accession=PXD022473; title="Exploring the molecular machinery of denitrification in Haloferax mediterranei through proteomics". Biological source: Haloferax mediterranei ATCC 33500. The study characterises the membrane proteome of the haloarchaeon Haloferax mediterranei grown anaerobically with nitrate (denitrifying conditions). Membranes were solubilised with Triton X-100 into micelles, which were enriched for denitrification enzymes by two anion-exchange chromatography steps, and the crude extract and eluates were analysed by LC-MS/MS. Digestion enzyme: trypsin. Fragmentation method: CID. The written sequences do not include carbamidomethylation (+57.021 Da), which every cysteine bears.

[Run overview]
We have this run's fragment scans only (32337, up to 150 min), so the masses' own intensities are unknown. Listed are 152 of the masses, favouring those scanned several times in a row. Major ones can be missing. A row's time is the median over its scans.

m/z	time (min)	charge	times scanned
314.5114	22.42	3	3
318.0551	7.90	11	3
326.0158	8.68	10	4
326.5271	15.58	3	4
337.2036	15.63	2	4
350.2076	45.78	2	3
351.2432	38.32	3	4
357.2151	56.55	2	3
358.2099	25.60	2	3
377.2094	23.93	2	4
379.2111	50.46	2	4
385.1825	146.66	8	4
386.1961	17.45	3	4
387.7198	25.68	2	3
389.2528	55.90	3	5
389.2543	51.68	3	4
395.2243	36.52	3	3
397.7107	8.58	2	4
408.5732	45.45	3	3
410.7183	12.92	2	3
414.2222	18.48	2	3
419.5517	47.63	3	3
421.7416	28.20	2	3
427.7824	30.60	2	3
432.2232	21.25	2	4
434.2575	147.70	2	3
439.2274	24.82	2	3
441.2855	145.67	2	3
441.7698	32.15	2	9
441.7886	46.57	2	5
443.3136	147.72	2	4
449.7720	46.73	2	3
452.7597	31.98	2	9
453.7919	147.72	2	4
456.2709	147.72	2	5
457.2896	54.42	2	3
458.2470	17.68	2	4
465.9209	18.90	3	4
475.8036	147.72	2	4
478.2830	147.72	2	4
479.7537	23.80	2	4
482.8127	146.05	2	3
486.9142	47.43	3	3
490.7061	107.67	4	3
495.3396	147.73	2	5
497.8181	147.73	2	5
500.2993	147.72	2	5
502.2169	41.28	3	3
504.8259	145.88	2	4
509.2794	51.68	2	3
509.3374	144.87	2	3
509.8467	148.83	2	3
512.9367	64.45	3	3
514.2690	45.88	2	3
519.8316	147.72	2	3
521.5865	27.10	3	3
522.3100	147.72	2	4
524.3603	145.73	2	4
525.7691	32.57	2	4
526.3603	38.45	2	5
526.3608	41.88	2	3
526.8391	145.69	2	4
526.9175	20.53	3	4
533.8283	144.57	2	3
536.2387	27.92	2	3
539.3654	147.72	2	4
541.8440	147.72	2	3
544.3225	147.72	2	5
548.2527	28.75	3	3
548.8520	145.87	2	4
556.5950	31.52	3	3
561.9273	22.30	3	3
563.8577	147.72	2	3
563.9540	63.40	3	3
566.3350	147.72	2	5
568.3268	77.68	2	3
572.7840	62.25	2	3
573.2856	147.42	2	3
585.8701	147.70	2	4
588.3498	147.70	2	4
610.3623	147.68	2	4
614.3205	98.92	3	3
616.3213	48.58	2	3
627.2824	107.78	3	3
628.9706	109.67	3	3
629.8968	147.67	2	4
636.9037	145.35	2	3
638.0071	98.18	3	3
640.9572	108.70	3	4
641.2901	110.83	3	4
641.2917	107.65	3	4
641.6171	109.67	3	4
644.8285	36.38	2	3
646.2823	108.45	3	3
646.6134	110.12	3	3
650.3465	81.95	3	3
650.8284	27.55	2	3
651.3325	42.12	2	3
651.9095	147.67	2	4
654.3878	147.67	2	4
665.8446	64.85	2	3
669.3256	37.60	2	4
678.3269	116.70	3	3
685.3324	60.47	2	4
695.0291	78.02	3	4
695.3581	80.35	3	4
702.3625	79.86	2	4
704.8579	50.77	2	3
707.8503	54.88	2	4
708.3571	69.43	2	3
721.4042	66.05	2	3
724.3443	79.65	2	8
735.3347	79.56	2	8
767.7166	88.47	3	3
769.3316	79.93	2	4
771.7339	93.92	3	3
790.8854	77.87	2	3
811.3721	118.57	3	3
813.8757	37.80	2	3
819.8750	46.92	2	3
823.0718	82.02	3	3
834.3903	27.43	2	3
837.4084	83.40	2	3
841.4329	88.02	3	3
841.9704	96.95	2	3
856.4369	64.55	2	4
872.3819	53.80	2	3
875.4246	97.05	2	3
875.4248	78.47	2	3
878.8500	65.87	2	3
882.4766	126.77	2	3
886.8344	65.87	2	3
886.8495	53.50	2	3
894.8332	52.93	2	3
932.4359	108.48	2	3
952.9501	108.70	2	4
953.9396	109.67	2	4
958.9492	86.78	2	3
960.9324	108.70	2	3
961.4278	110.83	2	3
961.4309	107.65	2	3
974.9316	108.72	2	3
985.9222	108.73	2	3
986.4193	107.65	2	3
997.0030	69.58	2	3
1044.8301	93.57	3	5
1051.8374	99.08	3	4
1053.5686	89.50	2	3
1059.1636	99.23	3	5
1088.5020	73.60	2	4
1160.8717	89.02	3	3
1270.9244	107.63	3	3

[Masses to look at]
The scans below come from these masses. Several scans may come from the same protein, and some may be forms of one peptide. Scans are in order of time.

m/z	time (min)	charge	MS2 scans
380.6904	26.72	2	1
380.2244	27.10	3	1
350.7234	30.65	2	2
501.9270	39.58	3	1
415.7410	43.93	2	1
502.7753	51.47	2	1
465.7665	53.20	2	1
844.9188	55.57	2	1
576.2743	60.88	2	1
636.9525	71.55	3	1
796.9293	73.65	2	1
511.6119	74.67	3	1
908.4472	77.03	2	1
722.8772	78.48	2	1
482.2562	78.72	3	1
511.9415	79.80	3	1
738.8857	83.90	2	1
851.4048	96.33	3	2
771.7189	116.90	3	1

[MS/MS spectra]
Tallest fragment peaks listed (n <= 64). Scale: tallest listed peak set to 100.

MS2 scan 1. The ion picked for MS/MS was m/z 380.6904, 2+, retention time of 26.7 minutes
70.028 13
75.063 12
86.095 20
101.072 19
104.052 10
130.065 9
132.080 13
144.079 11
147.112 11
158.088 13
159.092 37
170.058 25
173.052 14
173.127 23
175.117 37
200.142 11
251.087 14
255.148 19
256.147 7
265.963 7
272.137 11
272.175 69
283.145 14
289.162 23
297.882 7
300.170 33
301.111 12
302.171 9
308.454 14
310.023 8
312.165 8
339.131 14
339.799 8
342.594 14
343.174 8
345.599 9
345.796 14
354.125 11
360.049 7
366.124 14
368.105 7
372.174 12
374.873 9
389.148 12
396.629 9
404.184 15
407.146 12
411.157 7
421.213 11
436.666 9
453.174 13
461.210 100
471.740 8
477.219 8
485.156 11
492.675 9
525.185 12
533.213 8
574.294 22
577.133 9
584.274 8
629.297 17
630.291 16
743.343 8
Possible peptides:
1. WLGDGGR: 99%
Peak annotations:
  175.117 y1+
  289.162 y3+
  404.184 y4+
  461.210 y5+
  574.294 y6+
  300.170 b2+
  272.137 y3-NH3+
  272.175 a2+
  372.174 p-NH3++
  86.095 immonium L/I
  159.092 immonium W

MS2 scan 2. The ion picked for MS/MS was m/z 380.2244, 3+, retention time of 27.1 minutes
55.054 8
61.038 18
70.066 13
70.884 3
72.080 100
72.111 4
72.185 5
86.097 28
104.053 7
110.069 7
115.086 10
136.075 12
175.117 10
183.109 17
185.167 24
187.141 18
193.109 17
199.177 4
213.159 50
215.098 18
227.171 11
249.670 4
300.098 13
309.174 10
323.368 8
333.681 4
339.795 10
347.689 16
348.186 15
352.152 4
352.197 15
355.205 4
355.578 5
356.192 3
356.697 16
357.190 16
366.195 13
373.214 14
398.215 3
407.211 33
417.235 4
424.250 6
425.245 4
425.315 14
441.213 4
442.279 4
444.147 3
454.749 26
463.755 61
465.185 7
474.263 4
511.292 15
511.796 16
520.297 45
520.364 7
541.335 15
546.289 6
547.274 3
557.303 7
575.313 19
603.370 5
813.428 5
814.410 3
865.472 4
Possible peptides:
1. VLLTHTTPTR: 99%
Peak annotations:
  175.117 y1+
  373.214 y3+
  474.263 y4+
  575.313 y5+
  356.697 y6++
  813.428 y7+
  407.211 y7++
  463.755 y8++
  520.297 y9++
  213.159 b2+
  355.205 y3-H2O+
  356.192 y3-NH3+
  557.303 y5-H2O+
  347.689 y6-H2O++
  398.215 y7-H2O++
  454.749 y8-H2O++
  511.292 y9-H2O++
  185.167 a2+
  352.197 internal LTH
  70.066 immonium P
  72.080 immonium V
  86.097 immonium L/I
  110.069 immonium H
  511.796 y9-H2O++ 13C

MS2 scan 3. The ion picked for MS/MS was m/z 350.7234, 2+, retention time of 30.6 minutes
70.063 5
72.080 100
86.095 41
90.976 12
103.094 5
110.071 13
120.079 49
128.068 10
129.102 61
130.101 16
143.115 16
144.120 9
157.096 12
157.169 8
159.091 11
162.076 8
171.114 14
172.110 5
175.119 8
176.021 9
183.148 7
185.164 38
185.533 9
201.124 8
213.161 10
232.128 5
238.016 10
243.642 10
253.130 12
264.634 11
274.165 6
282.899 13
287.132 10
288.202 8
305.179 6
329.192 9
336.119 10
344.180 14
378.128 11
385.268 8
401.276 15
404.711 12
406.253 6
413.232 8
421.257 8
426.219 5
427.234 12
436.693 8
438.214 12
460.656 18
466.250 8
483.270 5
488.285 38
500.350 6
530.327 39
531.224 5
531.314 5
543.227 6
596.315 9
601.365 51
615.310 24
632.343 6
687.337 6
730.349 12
Possible peptides: unidentified

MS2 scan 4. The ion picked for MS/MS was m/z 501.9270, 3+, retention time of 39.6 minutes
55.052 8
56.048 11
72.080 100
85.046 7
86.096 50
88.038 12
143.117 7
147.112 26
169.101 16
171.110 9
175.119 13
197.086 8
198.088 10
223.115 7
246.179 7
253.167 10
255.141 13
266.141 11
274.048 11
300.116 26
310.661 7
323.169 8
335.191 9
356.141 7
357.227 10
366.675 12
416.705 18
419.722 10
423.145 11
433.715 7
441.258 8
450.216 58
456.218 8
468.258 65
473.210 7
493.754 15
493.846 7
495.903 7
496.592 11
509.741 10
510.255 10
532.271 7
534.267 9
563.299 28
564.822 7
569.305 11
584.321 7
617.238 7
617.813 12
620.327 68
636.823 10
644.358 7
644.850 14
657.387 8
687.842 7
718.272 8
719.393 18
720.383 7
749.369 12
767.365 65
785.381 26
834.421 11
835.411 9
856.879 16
Possible peptides:
1. ESLRPSDVGLDSTK: 99%
Peak annotations:
  147.112 y1+
  335.191 y3+
  450.216 y4+
  563.299 y5+
  620.327 y6+
  310.661 y6++
  719.393 y7+
  834.421 y8+
  644.358 y12++
  785.381 b7+
  468.258 b4-H2O+
  767.365 b7-H2O+
  433.715 b8-H2O++
  300.116 internal PSD
  456.218 internal RPSD
  72.080 immonium V
  86.096 immonium L/I
  88.038 immonium D

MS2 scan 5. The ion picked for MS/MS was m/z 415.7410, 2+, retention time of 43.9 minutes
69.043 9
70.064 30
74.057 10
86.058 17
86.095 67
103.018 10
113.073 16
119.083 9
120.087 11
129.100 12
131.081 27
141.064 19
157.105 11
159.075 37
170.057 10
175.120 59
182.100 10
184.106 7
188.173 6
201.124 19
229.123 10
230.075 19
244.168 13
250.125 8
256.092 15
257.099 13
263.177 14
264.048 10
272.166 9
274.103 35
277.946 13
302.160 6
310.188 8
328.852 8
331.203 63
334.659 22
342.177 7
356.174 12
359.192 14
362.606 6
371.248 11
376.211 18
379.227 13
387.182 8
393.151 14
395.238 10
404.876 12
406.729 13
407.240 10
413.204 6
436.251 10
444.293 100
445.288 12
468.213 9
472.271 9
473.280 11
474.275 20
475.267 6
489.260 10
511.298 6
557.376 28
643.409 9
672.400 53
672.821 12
Possible peptides:
1. GTDLLGVR: 99%
Peak annotations:
  175.120 y1+
  331.203 y3+
  444.293 y4+
  557.376 y5+
  672.400 y6+
  159.075 b2+
  274.103 b3+
  387.182 b4+
  141.064 b2-H2O+
  256.092 b3-H2O+
  131.081 a2+
  359.192 a4+
  406.729 p-H2O++
  86.095 immonium L/I

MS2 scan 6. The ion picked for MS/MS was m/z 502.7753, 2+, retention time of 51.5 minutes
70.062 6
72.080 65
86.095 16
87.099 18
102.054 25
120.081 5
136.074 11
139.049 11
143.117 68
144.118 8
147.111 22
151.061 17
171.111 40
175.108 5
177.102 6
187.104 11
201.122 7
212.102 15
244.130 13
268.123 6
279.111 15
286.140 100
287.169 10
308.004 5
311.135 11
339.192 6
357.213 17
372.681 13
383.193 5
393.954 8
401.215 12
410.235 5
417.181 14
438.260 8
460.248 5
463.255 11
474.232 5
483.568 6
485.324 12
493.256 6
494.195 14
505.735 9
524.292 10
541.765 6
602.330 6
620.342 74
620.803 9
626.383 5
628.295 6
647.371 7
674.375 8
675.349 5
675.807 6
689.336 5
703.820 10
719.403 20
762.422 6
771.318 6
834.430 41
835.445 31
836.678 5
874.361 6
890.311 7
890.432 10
Possible peptides:
1. GLDVPNYVK: 98%
Peak annotations:
  147.111 y1+
  620.342 y5+
  719.403 y6+
  834.430 y7+
  171.111 b2+
  286.140 b3+
  268.123 b3-H2O+
  143.117 a2+
  212.102 internal PN
  474.232 internal VPNY
  70.062 immonium P
  72.080 immonium V
  86.095 immonium L/I
  136.074 immonium Y

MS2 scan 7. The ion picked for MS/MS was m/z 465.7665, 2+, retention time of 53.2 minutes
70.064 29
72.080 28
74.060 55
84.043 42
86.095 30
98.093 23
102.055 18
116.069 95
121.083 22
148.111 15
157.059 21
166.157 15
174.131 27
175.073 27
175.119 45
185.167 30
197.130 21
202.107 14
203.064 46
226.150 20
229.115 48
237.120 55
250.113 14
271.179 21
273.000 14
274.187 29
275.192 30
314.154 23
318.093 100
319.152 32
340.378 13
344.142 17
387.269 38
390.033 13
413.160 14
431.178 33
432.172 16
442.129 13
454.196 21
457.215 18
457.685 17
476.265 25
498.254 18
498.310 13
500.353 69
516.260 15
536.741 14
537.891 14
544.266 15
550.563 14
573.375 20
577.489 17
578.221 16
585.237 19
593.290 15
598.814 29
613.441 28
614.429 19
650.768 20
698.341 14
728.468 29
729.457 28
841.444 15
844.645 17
Possible peptides:
1. SDDLIIVR: 99%
Peak annotations:
  175.119 y1+
  274.187 y2+
  387.269 y3+
  500.353 y4+
  613.441 y5+
  728.468 y6+
  203.064 b2+
  318.093 b3+
  431.178 b4+
  544.266 b5+
  413.160 b4-H2O+
  175.073 a2+
  344.142 internal DDL
  72.080 immonium V
  86.095 immonium L/I

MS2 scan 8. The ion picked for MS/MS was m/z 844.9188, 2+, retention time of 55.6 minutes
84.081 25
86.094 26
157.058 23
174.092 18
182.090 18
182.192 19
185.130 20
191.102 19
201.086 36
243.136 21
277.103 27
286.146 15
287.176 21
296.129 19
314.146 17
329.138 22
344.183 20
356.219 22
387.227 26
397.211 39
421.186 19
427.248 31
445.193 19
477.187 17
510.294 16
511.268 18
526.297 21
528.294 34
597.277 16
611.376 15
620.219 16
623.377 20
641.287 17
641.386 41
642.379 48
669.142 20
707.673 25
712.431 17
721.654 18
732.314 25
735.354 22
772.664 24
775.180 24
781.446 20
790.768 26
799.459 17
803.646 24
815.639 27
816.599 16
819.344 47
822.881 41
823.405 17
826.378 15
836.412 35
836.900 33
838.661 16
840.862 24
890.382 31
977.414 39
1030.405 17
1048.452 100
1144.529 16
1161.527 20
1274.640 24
Possible peptides:
1. LETALLASASAESTTHS: 99%
Peak annotations:
  732.314 y7+
  819.344 y8+
  890.382 y9+
  977.414 y10+
  1048.452 y11+
  1161.527 y12+
  1274.640 y13+
  243.136 b2+
  344.183 b3+
  528.294 b5+
  641.386 b6+
  712.431 b7+
  799.459 b8+
  397.211 b4-H2O+
  510.294 b5-H2O+
  623.377 b6-H2O+
  781.446 b8-H2O+
  836.412 p-NH3++
  86.094 immonium L/I

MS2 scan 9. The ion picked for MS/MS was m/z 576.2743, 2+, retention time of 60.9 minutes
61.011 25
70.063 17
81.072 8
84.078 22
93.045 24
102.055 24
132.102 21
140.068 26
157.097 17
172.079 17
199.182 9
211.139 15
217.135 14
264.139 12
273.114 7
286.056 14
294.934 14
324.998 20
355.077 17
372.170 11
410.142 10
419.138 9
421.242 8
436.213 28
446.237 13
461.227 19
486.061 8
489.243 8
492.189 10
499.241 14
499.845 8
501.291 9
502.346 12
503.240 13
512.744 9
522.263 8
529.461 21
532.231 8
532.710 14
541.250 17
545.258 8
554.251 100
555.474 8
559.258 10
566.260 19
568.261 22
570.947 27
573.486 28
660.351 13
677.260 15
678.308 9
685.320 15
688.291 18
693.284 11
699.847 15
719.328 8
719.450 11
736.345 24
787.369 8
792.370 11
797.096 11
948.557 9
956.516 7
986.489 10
Possible peptides: no confident match

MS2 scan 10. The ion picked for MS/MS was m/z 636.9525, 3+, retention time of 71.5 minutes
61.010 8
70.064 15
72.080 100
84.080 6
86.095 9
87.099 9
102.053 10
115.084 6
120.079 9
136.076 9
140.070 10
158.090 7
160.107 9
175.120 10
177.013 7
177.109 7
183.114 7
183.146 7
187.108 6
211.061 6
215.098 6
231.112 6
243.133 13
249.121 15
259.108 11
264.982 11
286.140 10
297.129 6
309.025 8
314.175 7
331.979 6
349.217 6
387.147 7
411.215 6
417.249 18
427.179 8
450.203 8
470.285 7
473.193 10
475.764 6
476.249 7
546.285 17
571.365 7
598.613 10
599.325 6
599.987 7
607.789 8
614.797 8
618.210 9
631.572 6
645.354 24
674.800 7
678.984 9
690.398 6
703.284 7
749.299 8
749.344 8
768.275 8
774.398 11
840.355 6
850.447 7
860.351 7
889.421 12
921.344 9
Possible peptides:
1. EFEDDLGDVDEVELER: 99%
Peak annotations:
  175.120 y1+
  417.249 y3+
  546.285 y4+
  645.354 y5+
  774.398 y6+
  889.421 y7+
  749.299 b6+
  921.344 b8+
  158.090 y1-NH3+
  314.175 y5-H2O++
  259.108 b2-H2O+
  618.210 b5-H2O+
  249.121 a2+
  243.133 internal EL
  286.140 internal DLG
  387.147 internal GDVD
  72.080 immonium V
  86.095 immonium L/I
  120.079 immonium F

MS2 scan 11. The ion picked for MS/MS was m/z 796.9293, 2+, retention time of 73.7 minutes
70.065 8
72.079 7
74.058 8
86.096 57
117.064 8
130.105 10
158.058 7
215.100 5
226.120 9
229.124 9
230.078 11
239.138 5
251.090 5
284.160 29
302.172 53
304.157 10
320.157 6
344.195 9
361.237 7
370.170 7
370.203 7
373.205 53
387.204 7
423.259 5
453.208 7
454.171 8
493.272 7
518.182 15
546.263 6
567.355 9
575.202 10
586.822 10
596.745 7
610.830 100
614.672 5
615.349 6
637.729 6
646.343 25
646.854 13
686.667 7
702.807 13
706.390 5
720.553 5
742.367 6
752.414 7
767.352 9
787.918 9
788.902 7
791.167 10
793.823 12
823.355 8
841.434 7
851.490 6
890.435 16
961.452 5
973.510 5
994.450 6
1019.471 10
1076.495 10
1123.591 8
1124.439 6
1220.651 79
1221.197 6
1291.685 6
Possible peptides:
1. TSLAPGSQVVTEYLK: 90%
Peak annotations:
  423.259 y3+
  752.414 y6+
  851.490 y7+
  1123.591 y10+
  1220.651 y11+
  610.830 y11++
  1291.685 y12+
  646.343 y12++
  302.172 b3+
  373.205 b4+
  742.367 b8+
  841.434 b9+
  284.160 b3-H2O+
  787.918 p-H2O++
  370.170 internal PGSQ
  70.065 immonium P
  72.079 immonium V
  86.096 immonium L/I

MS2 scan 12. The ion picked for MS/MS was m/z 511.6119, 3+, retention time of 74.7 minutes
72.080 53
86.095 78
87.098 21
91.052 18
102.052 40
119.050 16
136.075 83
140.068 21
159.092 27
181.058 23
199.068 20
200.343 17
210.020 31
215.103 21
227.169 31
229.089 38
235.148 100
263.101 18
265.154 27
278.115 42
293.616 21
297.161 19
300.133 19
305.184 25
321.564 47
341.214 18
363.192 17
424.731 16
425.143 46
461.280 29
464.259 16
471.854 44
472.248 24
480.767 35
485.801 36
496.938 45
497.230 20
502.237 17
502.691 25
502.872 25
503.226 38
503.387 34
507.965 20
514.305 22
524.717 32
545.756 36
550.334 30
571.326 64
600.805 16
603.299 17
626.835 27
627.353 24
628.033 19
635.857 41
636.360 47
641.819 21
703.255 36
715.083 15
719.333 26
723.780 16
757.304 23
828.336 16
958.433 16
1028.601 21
Possible peptides:
1. YVENGGILHYVLR: 90%
Peak annotations:
  550.334 y4+
  514.305 y9++
  571.326 y10++
  72.080 immonium V
  86.095 immonium L/I
  136.075 immonium Y

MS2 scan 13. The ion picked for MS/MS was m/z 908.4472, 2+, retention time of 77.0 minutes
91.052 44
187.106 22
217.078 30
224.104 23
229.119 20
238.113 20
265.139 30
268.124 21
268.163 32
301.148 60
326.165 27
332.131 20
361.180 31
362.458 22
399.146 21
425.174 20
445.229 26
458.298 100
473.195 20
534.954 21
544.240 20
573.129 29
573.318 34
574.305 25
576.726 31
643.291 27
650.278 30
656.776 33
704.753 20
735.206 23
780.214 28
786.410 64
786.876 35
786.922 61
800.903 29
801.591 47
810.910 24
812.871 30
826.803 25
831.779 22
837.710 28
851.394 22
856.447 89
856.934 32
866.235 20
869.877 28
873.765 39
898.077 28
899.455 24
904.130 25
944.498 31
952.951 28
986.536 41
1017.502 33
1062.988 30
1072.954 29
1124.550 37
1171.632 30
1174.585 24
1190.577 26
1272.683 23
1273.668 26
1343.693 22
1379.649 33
Possible peptides:
1. TDGGAAATEVAADLDPLTK: 90%
Peak annotations:
  458.298 y4+
  573.318 y5+
  1171.632 y11+
  1272.683 y12+
  1343.693 y13+
  217.078 b2+
  473.195 b6+
  544.240 b7+
  899.455 p-H2O++

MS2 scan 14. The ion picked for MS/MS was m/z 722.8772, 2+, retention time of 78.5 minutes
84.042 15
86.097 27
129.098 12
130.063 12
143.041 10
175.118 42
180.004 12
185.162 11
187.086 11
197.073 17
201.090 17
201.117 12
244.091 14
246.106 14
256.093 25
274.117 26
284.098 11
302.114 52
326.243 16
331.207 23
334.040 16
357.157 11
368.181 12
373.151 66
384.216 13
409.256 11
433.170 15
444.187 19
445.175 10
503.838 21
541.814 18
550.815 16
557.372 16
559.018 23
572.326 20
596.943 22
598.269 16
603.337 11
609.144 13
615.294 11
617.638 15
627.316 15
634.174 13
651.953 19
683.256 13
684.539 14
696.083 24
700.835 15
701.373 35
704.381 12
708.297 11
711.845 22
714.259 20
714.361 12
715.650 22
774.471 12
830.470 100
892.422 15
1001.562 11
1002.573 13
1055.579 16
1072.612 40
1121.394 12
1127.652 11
Compared with scan 5, the neutral mass is about 614.27 Da heavier. Recurring here: that scan's y1+, y3+ and y5+.
Possible peptides:
1. DWAAK[Carbamyl]GTDLLGVR: 90%
Peak annotations:
  175.118 y1+
  331.207 y3+
  557.372 y5+
  830.470 y8+
  1001.562 y9+
  1072.612 y10+
  572.326 y11++
  302.114 b2+
  373.151 b3+
  444.187 b4+
  615.294 b5+
  1055.579 y10-NH3+
  284.098 b2-H2O+
  598.269 b5-NH3+
  627.316 b12-NH3++
  274.117 a2+
  714.361 p-NH3++
  86.097 immonium L/I
  1002.573 y9+ 13C

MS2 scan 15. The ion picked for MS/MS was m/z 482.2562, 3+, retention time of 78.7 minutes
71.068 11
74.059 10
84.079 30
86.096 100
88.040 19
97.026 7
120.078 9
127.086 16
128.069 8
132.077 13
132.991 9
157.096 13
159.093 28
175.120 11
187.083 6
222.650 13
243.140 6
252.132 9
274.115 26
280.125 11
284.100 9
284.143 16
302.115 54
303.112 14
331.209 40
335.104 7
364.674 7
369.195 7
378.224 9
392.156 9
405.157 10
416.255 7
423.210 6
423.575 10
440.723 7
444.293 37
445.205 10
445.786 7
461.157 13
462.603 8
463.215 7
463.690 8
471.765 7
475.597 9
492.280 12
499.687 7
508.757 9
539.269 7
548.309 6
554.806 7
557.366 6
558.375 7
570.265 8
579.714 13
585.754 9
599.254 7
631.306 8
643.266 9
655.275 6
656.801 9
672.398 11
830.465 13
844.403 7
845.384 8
The same neutral mass as scan 14, in a different charge state and at about the same time. Recurring here: that scan's b2+, y1+, y3+ and y8+.
Possible peptides:
1. DWAAK[Carbamyl]GTDLLGVR: 90%
Peak annotations:
  175.120 y1+
  331.209 y3+
  444.293 y4+
  222.650 y4++
  672.398 y6+
  830.465 y8+
  302.115 b2+
  378.224 y7-H2O++
  492.280 y9-H2O++
  284.100 b2-H2O+
  655.275 b6-NH3+
  88.040 a1+
  274.115 a2+
  157.096 internal GV
  445.205 internal K[Carbamyl]GTD
  74.059 immonium T
  86.096 immonium L/I
  159.093 immonium W

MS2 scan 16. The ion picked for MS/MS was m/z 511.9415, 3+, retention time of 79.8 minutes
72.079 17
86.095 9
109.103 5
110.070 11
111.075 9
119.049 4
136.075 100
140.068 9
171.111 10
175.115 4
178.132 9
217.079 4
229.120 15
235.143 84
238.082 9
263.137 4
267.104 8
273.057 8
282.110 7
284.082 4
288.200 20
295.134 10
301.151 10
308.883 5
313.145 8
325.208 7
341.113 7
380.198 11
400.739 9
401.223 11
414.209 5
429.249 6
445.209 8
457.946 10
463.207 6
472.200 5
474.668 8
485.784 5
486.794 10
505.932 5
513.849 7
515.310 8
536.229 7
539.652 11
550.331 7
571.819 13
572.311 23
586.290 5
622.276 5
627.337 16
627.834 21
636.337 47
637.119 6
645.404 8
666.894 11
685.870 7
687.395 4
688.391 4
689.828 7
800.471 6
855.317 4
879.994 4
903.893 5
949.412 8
Possible peptides:
1. YVEN[Deamidated]GGILHYVLR: 95%
Peak annotations:
  175.115 y1+
  288.200 y2+
  550.331 y4+
  687.395 y5+
  800.471 y6+
  400.739 y6++
  571.819 y10++
  636.337 y11++
  685.870 y12++
  263.137 b2+
  627.337 y11-H2O++
  235.143 a2+
  505.932 p-H2O+++
  171.111 internal GI
  414.209 internal LHY
  72.079 immonium V
  86.095 immonium L/I
  110.070 immonium H
  136.075 immonium Y
  627.834 y11-H2O++ 13C

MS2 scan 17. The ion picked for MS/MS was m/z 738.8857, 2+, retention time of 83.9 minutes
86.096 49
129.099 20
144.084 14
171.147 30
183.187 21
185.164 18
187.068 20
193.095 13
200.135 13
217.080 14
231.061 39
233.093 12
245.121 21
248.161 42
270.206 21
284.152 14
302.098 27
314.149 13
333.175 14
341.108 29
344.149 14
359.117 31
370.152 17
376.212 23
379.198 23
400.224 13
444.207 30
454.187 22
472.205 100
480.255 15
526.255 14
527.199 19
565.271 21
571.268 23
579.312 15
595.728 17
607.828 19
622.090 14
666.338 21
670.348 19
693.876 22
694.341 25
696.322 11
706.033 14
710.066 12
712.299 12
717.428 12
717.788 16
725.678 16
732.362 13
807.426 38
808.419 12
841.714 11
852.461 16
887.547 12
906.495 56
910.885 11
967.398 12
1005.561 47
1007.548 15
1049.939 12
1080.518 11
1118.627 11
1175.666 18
Possible peptides:
1. DDAGLVVLDVTMTK: 99%
Peak annotations:
  248.161 y2+
  379.198 y3+
  480.255 y4+
  579.312 y5+
  694.341 y6+
  807.426 y7+
  906.495 y8+
  1005.561 y9+
  1118.627 y10+
  1175.666 y11+
  231.061 b2+
  302.098 b3+
  359.117 b4+
  472.205 b5+
  571.268 b6+
  670.348 b7+
  341.108 b4-H2O+
  454.187 b5-H2O+
  444.207 a5+
  233.093 internal TM
  86.096 immonium L/I

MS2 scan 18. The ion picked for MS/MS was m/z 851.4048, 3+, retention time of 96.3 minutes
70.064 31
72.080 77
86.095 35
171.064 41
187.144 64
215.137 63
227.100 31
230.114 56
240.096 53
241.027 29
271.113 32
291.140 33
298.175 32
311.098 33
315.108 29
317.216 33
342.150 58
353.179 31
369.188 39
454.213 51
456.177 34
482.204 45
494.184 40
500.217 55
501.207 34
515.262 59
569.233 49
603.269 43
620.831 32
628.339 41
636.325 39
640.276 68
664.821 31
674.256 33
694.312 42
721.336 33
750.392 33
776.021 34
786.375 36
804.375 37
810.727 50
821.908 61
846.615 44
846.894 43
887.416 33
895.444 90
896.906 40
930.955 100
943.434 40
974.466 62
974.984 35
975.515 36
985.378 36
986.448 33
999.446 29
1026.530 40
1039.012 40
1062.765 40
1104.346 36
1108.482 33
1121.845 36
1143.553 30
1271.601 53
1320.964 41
Possible peptides: unidentified

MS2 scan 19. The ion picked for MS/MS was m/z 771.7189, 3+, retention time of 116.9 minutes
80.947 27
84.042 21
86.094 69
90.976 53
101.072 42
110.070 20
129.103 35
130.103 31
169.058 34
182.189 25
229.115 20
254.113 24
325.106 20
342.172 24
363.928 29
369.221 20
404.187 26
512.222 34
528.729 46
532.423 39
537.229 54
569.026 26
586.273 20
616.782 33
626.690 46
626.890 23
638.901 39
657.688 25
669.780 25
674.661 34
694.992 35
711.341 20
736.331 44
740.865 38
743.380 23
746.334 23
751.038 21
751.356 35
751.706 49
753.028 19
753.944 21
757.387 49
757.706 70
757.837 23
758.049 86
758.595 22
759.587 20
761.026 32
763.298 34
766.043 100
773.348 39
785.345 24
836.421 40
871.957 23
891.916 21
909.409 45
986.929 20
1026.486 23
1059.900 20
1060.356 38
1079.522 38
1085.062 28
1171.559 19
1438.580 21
Possible peptides: no confident match

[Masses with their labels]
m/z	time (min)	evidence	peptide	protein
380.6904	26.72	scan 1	WLGDGGR	acnA
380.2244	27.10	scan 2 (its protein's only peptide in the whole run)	VLLTHTTPTR	Dipeptidylaminopeptidase/acylaminoacyl-peptidase (M0J2Y7) (rests on one peptide)
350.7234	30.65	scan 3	unknown	-
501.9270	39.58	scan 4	ESLRPSDVGLDSTK	CPBP family intramembrane metalloprotease (M0IWD5)
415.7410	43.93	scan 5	GTDLLGVR	acnA
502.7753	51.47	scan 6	GLDVPNYVK	acnA
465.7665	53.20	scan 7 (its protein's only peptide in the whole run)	SDDLIIVR	Phenylacetyl-coenzyme A ligase (M0IKD0) (rests on one peptide)
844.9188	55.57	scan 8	LETALLASASAESTTHS	CPBP family intramembrane metalloprotease (M0IWD5)
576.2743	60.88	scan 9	unknown	-
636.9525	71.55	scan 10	EFEDDLGDVDEVELER	acnA
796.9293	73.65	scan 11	TSLAPGSQVVTEYLK	acnA
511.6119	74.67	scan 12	YVENGGILHYVLR	acnA
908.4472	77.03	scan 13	TDGGAAATEVAADLDPLTK	acnA
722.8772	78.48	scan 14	DWAAK[Carbamyl]GTDLLGVR	acnA
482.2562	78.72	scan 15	DWAAK[Carbamyl]GTDLLGVR	acnA
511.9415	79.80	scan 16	YVEN[Deamidated]GGILHYVLR	acnA
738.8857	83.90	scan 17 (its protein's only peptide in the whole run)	DDAGLVVLDVTMTK	maoC2 (rests on one peptide)
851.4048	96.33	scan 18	unknown	-
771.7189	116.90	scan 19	unknown	-

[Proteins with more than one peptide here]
- Scans 1, 5, 6, 10, 11, 12, 13, 14, 15 and 16: 8 peptides of Aconitate hydratase (acnA, I3R1X8). These scans cover residues 398-439, 489-512, 811-823 and 908-920 of its 926 residues.
- Scans 4 and 8: 2 peptides of CPBP family intramembrane metalloprotease (BM92_11200, M0IWD5). These scans cover residues 84-97 and 276-292 of its 292 residues.